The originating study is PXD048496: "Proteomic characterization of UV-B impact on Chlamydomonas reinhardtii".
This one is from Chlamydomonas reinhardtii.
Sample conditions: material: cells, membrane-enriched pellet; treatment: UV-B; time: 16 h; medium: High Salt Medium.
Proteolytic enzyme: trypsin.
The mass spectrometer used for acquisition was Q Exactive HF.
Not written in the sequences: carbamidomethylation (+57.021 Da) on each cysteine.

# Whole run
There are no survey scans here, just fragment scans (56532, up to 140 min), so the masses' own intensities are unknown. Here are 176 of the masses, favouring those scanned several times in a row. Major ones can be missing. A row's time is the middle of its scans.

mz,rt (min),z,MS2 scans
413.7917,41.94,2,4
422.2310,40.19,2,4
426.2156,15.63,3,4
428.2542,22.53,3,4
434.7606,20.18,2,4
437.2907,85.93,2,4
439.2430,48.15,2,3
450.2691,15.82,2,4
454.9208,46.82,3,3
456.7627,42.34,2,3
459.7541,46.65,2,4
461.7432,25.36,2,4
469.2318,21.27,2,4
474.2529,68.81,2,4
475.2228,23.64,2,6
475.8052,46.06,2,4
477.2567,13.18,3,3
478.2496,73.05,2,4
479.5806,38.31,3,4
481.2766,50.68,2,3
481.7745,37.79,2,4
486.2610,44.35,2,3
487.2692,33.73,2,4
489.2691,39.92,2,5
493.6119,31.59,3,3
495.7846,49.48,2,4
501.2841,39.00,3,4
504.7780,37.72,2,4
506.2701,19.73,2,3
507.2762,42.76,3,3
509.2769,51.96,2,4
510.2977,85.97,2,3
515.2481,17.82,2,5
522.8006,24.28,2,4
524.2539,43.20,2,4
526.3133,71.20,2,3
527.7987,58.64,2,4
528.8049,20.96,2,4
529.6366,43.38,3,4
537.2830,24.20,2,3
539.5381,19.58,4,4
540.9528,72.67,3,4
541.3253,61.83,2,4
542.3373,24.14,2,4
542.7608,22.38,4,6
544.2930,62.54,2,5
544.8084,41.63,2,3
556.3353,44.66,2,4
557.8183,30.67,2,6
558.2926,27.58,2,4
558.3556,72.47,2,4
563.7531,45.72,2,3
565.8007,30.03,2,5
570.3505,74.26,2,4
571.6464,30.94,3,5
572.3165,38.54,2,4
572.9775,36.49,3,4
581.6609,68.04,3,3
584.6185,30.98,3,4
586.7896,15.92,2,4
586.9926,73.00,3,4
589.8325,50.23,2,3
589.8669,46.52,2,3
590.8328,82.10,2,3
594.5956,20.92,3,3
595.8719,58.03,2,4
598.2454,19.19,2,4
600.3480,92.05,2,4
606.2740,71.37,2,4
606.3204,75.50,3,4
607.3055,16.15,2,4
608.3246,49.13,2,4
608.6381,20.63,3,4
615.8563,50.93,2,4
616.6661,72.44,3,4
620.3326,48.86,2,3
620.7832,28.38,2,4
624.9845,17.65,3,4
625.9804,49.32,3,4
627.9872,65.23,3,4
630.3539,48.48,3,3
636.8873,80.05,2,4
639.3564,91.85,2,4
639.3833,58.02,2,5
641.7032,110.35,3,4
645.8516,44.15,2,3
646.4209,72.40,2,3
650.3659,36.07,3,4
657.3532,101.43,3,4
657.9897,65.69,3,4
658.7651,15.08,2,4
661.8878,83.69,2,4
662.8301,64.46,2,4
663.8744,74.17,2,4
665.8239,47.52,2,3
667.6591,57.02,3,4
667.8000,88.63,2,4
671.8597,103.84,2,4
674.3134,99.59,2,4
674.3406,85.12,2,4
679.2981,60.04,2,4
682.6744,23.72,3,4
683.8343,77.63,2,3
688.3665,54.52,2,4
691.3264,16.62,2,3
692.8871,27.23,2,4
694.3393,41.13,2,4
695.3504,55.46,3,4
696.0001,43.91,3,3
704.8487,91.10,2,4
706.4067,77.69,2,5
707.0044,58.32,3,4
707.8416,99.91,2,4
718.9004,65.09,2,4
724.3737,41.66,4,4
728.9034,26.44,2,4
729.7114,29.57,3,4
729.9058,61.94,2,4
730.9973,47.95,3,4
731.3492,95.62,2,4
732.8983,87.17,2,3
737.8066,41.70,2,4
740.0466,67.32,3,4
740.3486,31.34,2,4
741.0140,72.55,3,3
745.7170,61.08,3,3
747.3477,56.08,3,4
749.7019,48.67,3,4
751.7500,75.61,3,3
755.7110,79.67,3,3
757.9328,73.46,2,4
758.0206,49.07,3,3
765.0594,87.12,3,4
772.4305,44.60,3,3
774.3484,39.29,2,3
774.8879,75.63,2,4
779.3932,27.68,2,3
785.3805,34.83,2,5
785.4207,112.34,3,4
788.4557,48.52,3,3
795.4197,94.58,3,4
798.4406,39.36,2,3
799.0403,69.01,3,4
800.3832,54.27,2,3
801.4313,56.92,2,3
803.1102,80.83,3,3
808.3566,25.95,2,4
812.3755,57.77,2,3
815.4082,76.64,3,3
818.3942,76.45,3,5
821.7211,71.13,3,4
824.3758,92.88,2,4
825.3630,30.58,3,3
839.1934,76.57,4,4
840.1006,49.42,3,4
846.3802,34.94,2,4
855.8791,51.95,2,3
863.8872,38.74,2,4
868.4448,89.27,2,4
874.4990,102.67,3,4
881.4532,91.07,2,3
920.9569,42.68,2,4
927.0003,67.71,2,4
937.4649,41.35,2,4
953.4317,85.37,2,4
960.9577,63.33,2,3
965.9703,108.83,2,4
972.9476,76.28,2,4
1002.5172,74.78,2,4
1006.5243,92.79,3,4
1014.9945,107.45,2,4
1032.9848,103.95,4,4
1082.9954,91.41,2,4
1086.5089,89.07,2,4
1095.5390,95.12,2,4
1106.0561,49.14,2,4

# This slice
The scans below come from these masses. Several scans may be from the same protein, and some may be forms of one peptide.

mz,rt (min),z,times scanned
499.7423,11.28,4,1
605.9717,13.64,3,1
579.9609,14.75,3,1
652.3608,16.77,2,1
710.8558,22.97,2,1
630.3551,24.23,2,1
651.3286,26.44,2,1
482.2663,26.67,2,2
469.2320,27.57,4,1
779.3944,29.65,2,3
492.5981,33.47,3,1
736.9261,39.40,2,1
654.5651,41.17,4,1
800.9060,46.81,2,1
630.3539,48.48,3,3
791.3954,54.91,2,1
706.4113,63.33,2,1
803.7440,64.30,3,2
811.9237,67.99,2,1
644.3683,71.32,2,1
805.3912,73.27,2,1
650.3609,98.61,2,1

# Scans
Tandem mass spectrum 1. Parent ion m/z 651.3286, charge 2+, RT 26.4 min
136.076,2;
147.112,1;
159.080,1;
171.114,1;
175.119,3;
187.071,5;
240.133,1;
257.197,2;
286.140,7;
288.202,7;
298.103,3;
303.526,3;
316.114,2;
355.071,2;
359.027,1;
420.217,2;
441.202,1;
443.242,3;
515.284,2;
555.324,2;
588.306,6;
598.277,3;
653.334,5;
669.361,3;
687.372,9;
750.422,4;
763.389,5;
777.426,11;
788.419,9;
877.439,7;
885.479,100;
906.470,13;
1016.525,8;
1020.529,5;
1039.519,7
Best candidate: GEVMPTVGQDLR (confidence 0.99)
Annotation:
  175.119 y1
  288.202 y2
  588.306 y5
  687.372 y6
  788.419 y7
  885.479 y8
  443.242 y8++
  1016.525 y9
  187.071 b2
  286.140 b3
  669.361 y6-H2O
  598.277 internal PTVGQD

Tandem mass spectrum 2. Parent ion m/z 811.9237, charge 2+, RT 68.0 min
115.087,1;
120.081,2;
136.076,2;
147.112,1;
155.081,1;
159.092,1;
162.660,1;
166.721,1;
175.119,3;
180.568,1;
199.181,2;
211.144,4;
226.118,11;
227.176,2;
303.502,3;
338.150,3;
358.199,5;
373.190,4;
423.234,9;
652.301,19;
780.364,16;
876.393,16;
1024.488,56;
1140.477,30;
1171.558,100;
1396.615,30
Best candidate: IIPQFMIQGGDFTR (confidence 0.99)
Annotation:
  175.119 y1
  423.234 y3
  652.301 y6
  780.364 y7
  1024.488 y9
  1171.558 y10
  227.176 b2
  199.181 a2
  211.144 internal IP
  226.118 internal PQ
  373.190 internal MIQ
  120.081 Imm-F

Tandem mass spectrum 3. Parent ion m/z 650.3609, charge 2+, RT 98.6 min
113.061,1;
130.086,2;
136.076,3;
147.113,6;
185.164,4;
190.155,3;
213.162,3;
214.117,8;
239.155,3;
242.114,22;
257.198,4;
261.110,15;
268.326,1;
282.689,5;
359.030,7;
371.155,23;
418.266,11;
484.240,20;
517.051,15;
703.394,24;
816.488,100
Best candidate: (fo)-NVELLDAVSALK (confidence 0.90)
Annotation:
  147.113 y1
  418.266 y4
  703.394 y7
  816.488 y8
  242.114 b2
  371.155 b3
  484.240 b4
  130.086 y1-NH3
  214.117 a2

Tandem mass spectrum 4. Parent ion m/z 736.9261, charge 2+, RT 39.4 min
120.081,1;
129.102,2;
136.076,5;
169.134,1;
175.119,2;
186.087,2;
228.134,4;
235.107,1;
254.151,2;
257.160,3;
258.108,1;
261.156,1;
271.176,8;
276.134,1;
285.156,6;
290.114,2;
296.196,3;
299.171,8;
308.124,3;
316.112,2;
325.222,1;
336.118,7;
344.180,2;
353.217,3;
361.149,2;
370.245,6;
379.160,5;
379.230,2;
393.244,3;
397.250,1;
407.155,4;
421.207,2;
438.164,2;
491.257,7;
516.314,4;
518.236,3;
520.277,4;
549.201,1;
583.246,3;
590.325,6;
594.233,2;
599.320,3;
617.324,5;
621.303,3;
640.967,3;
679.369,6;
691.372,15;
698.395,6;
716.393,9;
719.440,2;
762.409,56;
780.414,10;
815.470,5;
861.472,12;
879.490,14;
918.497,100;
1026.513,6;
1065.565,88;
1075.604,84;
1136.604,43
Best candidate: LGGAVPVVTYGVVNK (confidence 0.99)
Annotation:
  261.156 y2
  516.314 y5
  679.369 y6
  780.414 y7
  879.490 y8
  1075.604 y10
  228.134 b3
  299.171 b4
  129.102 y1-H2O
  762.409 y7-H2O
  861.472 y8-H2O
  271.176 a4
  186.087 internal GGA
  285.156 internal GGAV
  296.196 internal VPV
  421.207 internal VTYG
  617.324 internal PVVTYG
  136.076 Imm-Y

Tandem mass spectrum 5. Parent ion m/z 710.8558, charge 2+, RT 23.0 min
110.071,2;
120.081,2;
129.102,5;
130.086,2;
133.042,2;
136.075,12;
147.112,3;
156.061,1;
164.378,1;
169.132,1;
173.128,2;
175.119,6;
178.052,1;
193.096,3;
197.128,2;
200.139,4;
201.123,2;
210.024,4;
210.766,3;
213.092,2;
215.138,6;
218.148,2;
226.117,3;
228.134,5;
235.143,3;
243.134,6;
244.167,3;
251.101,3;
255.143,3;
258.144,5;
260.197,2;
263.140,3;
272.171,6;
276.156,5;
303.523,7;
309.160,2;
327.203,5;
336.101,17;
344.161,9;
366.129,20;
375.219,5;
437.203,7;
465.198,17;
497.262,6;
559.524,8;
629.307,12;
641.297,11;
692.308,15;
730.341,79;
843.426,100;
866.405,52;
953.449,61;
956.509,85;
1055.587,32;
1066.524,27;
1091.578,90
Best candidate: SDYVIITNENPR (confidence 0.99)
Annotation:
  175.119 y1
  272.171 y2
  629.307 y5
  730.341 y6
  843.426 y7
  956.509 y8
  1055.587 y9
  366.129 b3
  465.198 b4
  255.143 y2-NH3
  437.203 a4
  197.128 internal IT-H2O
  215.138 internal IT
  235.143 internal YV-CO
  263.140 internal YV
  136.075 Imm-Y

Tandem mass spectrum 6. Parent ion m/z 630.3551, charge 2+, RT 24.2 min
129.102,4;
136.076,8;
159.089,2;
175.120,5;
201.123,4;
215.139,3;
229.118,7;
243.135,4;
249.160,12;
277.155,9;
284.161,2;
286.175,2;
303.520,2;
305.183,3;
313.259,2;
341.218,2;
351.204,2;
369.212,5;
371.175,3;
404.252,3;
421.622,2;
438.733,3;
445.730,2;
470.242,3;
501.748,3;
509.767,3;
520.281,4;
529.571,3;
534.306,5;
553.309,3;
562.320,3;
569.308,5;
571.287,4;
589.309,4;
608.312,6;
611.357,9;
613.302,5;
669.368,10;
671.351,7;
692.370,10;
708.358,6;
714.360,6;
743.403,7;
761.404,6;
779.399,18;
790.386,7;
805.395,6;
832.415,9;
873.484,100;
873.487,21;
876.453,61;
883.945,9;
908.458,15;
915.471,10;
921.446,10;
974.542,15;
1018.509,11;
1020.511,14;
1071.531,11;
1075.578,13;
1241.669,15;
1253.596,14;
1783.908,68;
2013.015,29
Best candidate: LATTPCIVVTGK (confidence 0.90)
Annotation:
  305.183 y3
  404.252 y4
  873.487 y8
  974.542 y9
  1075.578 y10
  286.175 b3
  129.102 y1-H2O
  369.212 b4-H2O

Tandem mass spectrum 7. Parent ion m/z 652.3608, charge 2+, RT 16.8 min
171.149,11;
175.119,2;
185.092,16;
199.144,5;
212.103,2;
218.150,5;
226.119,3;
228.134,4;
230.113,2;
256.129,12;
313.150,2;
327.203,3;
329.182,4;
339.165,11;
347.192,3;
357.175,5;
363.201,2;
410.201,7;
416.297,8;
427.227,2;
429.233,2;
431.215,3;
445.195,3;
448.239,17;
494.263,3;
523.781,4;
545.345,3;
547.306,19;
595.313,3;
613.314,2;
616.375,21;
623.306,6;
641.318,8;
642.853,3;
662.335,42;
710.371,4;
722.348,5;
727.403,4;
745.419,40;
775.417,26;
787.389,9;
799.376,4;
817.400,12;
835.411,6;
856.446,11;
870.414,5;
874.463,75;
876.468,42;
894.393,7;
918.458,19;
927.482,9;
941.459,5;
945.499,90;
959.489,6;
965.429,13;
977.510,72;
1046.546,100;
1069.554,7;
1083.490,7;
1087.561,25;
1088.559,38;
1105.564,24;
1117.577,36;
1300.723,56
Best candidate: VVQTTIDVTEAK (confidence 0.99)
Annotation:
  218.150 y2
  347.192 y3
  448.239 y4
  547.306 y5
  662.335 y6
  775.417 y7
  876.468 y8
  977.510 y9
  1105.564 y10
  199.144 b2
  327.203 b3
  329.182 y3-H2O
  431.215 y4-NH3
  1087.561 y10-H2O
  1088.559 y10-NH3
  171.149 a2
  429.233 internal TIDV
  445.195 internal DVTE

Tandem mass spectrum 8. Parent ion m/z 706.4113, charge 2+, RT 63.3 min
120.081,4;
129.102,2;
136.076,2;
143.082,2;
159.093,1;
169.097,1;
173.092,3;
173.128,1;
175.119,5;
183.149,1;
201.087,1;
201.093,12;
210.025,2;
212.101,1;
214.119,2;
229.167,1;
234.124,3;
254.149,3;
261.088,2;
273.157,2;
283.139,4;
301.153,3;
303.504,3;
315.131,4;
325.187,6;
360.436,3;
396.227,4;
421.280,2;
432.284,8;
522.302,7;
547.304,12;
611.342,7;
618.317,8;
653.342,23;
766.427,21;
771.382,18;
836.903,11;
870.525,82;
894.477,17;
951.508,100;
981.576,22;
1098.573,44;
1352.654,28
Best candidate: AAASLQPLIDTALK (confidence 0.90)
Annotation:
  432.284 y4
  547.304 y5
  870.525 y8
  143.082 b2
  214.119 b3
  301.153 b4
  129.102 y1-H2O
  981.576 y9-NH3
  283.139 b4-H2O
  396.227 b5-H2O
  273.157 a4
  611.342 internal PLIDTA

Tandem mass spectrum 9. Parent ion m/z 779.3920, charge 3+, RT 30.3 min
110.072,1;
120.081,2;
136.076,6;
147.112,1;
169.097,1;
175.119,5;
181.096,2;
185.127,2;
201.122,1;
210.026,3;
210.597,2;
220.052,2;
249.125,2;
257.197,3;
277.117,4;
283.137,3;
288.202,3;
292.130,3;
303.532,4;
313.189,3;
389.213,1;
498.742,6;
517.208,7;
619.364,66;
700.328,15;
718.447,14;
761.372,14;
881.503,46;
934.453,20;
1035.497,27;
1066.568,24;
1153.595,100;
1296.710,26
Best candidate: unidentified

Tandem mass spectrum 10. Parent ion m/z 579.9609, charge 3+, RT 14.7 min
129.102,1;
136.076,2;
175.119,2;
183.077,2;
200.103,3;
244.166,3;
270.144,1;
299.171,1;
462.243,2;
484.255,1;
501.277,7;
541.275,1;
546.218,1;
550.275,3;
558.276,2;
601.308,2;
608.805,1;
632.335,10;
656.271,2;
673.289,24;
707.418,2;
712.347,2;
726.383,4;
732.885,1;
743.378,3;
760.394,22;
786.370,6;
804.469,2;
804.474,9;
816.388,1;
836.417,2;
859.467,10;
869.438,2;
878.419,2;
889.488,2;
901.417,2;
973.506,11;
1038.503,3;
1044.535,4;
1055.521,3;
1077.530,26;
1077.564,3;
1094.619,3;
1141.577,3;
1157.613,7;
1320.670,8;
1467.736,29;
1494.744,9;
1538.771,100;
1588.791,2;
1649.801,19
Best candidate: AQAFSRPGSSFTPTQR (confidence 0.90)
Annotation:
  175.119 y1
  501.277 y4
  1077.530 y10
  1320.670 y12
  1467.736 y13
  1538.771 y14
  200.103 b2
  484.255 y4-NH3
  608.805 y11-NH3++
  1649.801 y15-NH3
  183.077 b2-NH3
  869.438 prec++
  462.243 internal AFSR

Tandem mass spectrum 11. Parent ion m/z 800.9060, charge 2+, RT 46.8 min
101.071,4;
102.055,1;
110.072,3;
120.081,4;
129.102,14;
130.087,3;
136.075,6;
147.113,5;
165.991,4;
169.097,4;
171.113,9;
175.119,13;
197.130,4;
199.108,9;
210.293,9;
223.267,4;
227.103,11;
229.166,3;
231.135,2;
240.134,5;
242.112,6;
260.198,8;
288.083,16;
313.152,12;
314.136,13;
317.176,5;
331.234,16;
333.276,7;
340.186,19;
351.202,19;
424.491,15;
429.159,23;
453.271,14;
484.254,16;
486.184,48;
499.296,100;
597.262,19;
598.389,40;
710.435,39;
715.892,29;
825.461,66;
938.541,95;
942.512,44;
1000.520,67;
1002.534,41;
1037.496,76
Best candidate: (fo)-GLDDGLLDM(ox)KPGGIR (confidence 0.85)
Annotation:
  175.119 y1
  499.296 y5
  1002.534 y9
  199.108 b2
  314.136 b3
  429.159 b4
  486.184 b5
  710.435 y7-CH4SO
  825.461 y8-CH4SO
  938.541 y9-CH4SO
  171.113 a2
  288.083 internal DDG

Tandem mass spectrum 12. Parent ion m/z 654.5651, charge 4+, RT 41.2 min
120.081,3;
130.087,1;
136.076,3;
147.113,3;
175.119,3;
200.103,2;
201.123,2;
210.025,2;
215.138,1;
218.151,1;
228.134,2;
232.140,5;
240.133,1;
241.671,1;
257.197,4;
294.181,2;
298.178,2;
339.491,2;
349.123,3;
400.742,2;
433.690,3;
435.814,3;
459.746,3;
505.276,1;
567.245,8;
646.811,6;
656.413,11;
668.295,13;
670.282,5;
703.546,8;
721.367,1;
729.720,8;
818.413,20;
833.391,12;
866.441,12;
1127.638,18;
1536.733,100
Best candidate: ELKDM(ox)FAEVGGVDRADVVTGYDGR (confidence 0.90)
Annotation:
  175.119 y1
  232.140 y2
  567.245 y5
  668.295 y6
  866.441 y8
  1536.733 y15
  818.413 y16++
  646.811 b12++
  833.391 b7-H2O
  215.138 a2
  201.123 internal VT
  120.081 Imm-F
  136.076 Imm-Y

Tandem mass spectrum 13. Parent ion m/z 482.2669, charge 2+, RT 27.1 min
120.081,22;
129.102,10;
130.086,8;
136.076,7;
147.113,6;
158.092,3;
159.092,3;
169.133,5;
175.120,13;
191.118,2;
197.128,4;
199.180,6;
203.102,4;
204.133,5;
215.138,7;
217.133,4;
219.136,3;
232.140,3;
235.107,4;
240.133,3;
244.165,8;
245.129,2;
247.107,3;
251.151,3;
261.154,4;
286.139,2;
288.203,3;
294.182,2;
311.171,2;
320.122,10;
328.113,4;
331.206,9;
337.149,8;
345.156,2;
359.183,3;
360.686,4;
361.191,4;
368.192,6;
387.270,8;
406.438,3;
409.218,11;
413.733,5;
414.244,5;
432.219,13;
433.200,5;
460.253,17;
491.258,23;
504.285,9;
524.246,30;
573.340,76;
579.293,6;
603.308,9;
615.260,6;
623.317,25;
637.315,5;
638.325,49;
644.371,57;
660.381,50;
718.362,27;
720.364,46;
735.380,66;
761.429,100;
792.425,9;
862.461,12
Best candidate: TTTSWLVR (confidence 0.98)
Annotation:
  175.120 y1
  387.270 y3
  660.381 y5
  761.429 y6
  203.102 b2
  158.092 y1-NH3
  286.139 b3-H2O
  159.092 Imm-W
Likely interfering peptide: GDFAIEVGR/2 at m/z 482.25, with y2 232.140, b3 320.122, y3 331.206, y4 460.253, y6 644.371

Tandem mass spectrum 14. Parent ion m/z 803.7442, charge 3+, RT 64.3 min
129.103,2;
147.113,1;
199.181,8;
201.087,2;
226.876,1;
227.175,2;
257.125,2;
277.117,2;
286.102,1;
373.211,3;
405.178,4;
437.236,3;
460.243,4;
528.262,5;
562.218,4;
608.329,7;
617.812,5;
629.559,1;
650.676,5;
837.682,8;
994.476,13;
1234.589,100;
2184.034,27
Best candidate: LISDTFEQLKPGLSSFADSPEK (confidence 0.60)
Annotation:
  147.113 y1
  373.211 y3
  460.243 y4
  1234.589 y12
  617.812 y12++
  227.175 b2
  129.103 y1-H2O
  199.181 a2
  277.117 internal FE
  405.178 internal FEQ

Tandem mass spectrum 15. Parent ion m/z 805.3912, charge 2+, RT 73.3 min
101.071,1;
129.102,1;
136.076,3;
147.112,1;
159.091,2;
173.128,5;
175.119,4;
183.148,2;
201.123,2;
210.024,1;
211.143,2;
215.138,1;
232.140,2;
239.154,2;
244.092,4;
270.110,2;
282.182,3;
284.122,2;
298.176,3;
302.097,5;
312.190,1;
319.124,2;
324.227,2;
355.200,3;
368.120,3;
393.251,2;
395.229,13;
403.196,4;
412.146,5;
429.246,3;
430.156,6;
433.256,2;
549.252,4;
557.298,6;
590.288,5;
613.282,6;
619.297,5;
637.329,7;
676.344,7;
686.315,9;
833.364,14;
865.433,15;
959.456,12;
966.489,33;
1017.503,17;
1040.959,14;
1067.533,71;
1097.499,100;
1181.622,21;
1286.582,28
Best candidate: (fo)-TGDQLTTLDEYIGR (confidence 0.85)
Annotation:
  175.119 y1
  232.140 y2
  637.329 y5
  865.433 y7
  966.489 y8
  1067.533 y9
  302.097 b3
  430.156 b4
  412.146 b4-H2O
  101.071 Imm-Q
  136.076 Imm-Y

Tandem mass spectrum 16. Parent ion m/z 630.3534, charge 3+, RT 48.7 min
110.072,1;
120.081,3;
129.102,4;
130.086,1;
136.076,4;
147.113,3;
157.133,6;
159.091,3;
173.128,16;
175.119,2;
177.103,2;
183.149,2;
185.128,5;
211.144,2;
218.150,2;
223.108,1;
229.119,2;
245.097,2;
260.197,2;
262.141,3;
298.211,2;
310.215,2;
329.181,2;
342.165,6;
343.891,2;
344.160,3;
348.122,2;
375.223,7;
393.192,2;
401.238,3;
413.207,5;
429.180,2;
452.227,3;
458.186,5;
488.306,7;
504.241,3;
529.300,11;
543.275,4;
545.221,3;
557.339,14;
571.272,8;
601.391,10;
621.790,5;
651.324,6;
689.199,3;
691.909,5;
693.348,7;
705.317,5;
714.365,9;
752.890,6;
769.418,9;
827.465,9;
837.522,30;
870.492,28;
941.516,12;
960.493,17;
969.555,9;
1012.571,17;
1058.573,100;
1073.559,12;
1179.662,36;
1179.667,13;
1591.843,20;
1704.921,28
Best candidate: ALLAQATAHAAPIVDEVAK (confidence 0.90)
Annotation:
  147.113 y1
  218.150 y2
  870.492 y8
  941.516 y9
  1012.571 y10
  1591.843 y16
  1704.921 y17
  185.128 b2
  298.211 b3
  129.102 y1-H2O
  130.086 y1-NH3
  543.275 y5-H2O
  157.133 a2
  310.215 internal PIV
  110.072 Imm-H

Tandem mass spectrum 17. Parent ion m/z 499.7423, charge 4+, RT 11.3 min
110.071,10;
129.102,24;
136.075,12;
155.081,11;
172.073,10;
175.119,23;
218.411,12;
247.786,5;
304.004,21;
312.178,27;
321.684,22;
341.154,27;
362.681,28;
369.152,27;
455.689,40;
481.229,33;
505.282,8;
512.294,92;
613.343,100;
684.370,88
Best candidate: VDNGVSSGHATATDATSIHR (confidence 0.90)
Annotation:
  175.119 y1
  312.178 y2
  512.294 y4
  613.343 y5
  684.370 y6
  172.073 internal NG
  369.152 internal SSGH
  110.071 Imm-H

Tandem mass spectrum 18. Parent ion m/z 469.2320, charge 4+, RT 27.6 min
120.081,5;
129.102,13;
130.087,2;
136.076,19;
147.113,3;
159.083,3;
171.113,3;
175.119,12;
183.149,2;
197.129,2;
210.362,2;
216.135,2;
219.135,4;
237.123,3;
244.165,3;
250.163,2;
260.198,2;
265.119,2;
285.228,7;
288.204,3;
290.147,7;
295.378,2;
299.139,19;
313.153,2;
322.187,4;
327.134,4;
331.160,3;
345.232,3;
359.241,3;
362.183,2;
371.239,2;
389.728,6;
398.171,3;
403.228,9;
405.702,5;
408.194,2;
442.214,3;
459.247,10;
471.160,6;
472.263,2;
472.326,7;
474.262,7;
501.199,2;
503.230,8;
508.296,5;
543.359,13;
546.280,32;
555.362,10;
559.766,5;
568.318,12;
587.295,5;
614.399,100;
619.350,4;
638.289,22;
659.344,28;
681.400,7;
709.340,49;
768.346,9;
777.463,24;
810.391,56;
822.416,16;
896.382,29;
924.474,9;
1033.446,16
Best candidate: AVSKDYTDALTYSHFR (confidence 0.90)
Annotation:
  175.119 y1
  322.187 y2
  459.247 y3
  546.280 y4
  709.340 y5
  810.391 y6
  405.702 y6++
  171.113 b2
  313.153 internal SKD-H2O
  331.160 internal SKD
  120.081 Imm-F
  136.076 Imm-Y

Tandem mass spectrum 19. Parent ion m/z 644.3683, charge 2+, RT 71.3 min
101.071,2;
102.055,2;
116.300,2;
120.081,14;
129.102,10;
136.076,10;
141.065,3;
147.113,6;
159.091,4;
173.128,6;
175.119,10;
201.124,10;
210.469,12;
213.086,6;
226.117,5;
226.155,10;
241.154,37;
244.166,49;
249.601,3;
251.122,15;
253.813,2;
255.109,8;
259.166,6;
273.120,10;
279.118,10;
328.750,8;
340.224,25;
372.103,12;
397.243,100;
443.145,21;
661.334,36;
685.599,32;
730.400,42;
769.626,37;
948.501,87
Best candidate: (fo)-IVVGLYGNTVPK (confidence 0.90)
Annotation:
  147.113 y1
  244.166 y2
  948.501 y9
  241.154 b2
  340.224 b3
  397.243 b4
  730.400 b7
  129.102 y1-H2O
  226.155 y2-H2O
  173.128 internal TV-CO
  201.124 internal TV
  255.109 internal GNT-H2O
  273.120 internal GNT
  136.076 Imm-Y

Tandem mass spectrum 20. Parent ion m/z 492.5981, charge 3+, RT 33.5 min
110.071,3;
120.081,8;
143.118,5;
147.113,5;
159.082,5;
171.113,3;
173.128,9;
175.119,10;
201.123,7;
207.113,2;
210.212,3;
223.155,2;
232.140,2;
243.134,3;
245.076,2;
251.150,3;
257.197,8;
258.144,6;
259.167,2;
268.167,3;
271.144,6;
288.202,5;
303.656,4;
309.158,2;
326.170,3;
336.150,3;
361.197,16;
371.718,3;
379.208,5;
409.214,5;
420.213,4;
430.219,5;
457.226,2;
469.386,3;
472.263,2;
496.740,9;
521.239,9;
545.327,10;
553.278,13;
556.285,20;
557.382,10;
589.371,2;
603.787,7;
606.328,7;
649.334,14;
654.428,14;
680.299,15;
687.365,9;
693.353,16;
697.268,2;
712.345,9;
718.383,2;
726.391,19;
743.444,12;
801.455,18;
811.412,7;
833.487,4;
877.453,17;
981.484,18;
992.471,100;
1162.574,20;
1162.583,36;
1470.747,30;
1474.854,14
Best candidate: LSLGIDEVKDCVK (confidence 0.99)
Annotation:
  147.113 y1
  521.239 y4
  649.334 y5
  877.453 y7
  992.471 y8
  496.740 y8++
  553.278 y9++
  1162.574 y10
  201.123 b2
  430.219 y7-H2O++
  173.128 a2
  258.144 internal SLG
  457.226 internal IDEV

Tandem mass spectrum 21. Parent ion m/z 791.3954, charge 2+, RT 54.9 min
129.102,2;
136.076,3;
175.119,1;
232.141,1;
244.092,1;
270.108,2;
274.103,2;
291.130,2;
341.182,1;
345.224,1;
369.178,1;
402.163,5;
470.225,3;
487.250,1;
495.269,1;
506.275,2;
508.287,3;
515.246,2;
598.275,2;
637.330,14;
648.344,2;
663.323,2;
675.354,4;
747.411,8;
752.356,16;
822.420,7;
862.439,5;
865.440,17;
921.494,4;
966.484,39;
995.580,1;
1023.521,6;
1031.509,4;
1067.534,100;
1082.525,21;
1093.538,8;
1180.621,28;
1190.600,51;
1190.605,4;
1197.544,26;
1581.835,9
Against scan 15, the neutral mass is about 27.99 Da lighter. Recurring here: that scan's y1, y2, y5, y7, y8 and y9. Shifted by that mass: scan 15's b3 to 274.103, b4 to 402.163.
Best candidate: TGDQLTTLDEYIGR (confidence 0.90)
Annotation:
  175.119 y1
  232.141 y2
  345.224 y3
  508.287 y4
  637.330 y5
  752.356 y6
  865.440 y7
  966.484 y8
  1067.534 y9
  1180.621 y10
  274.103 b3
  402.163 b4
  515.246 b5
  487.250 a5
  244.092 internal DQ
  136.076 Imm-Y

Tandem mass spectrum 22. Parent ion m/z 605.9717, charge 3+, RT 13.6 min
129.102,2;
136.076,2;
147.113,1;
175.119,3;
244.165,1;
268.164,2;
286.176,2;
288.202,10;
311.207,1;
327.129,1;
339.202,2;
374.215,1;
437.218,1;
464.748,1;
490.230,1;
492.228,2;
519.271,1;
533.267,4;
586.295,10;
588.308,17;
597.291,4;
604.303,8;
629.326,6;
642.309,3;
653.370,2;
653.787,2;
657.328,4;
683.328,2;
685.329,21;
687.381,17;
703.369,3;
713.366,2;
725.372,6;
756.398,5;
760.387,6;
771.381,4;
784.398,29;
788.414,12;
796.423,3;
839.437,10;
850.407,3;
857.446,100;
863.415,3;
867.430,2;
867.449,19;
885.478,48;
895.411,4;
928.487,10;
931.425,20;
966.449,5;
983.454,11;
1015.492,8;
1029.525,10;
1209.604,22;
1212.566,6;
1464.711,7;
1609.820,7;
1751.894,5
Compared with scan 1, the neutral mass is about 514.25 Da heavier. Recurring here: that scan's y1, y2, y5, y6, y7 and y8.
Best candidate: AAAERGEVM(ox)PTVGQDLR (confidence 0.99)
Annotation:
  175.119 y1
  288.202 y2
  588.308 y5
  687.381 y6
  788.414 y7
  885.478 y8
  685.329 b7
  784.398 b8
  931.425 b9
  1015.492 y9-NH3
  1609.820 y15-CH4SO
  867.430 b9-CH4SO
  1464.711 b15-CH4SO
  657.328 a7
  756.398 a8

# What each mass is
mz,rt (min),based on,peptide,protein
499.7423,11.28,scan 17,VDNGVSSGHATATDATSIHR,HSP90B
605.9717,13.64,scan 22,AAAERGEVM(ox)PTVGQDLR,aspartate--tRNA ligase (A8J1X8)
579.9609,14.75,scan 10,AQAFSRPGSSFTPTQR,HSP90B
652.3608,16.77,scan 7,VVQTTIDVTEAK,Uncharacterized protein (A8JCS8)
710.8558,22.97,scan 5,SDYVIITNENPR,Mur ligase central domain-containing protein (A0A2K3D404)
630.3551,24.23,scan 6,LATTPCIVVTGK,HSP90B
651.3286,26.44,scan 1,GEVMPTVGQDLR,aspartate--tRNA ligase (A8J1X8)
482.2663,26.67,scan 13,TTTSWLVR,Mur ligase central domain-containing protein (A0A2K3D404)
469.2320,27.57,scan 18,AVSKDYTDALTYSHFR,HSP90B
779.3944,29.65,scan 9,unlabelled,-
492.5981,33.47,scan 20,LSLGIDEVKDCVK,SGT1
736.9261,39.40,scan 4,LGGAVPVVTYGVVNK,Mur ligase central domain-containing protein (A0A2K3D404)
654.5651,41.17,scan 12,ELKDM(ox)FAEVGGVDRADVVTGYDGR,GBP1
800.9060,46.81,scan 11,(fo)-GLDDGLLDM(ox)KPGGIR,peptidylprolyl isomerase (A8IW09)
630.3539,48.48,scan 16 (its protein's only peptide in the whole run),ALLAQATAHAAPIVDEVAK,Uncharacterized protein (A0A2K3D5A5) (rests on one peptide)
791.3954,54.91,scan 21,TGDQLTTLDEYIGR,HSP90B
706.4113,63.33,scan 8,AAASLQPLIDTALK,Apyrase (A0A2K3DNI0)
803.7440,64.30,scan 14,LISDTFEQLKPGLSSFADSPEK (uncertain),"Apyrase (A0A2K3DNI0), if the peptide is right"
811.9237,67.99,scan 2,IIPQFMIQGGDFTR,Peptidyl-prolyl cis-trans isomerase (A8J282)
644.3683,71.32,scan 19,(fo)-IVVGLYGNTVPK,Peptidyl-prolyl cis-trans isomerase (A8J282)
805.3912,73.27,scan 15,(fo)-TGDQLTTLDEYIGR,HSP90B
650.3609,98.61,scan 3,(fo)-NVELLDAVSALK,Uncharacterized protein (A8JCS8)

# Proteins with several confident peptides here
- Scans 1 and 22: 2 peptides of aspartate--tRNA ligase (CHLRE_06g279150v5, A8J1X8). These scans cover residues 208-224 of its 545 residues.
- Scans 2 and 19: 2 peptides of Peptidyl-prolyl cis-trans isomerase (CHLRE_06g284900v5, A8J282). These scans cover residues 69-80 and 112-125 of its 222 residues.
- Scans 3 and 7: 2 peptides of Uncharacterized protein (CHLRE_01g061077v5, A8JCS8). These scans cover residues 90-101 and 178-189 of its 273 residues.
- Scans 4, 5 and 13: 3 peptides of Mur ligase central domain-containing protein (CHLRE_12g519900v5, A0A2K3D404). These scans cover residues 303-310, 481-495 and 630-641 of its 803 residues.
- Scans 6, 10, 15, 17, 18 and 21: 5 peptides of Heat shock protein 90B (HSP90B, A0A220IUF1). These scans cover residues 36-55, 364-379, 542-555, 666-677 and 690-705 of its 819 residues.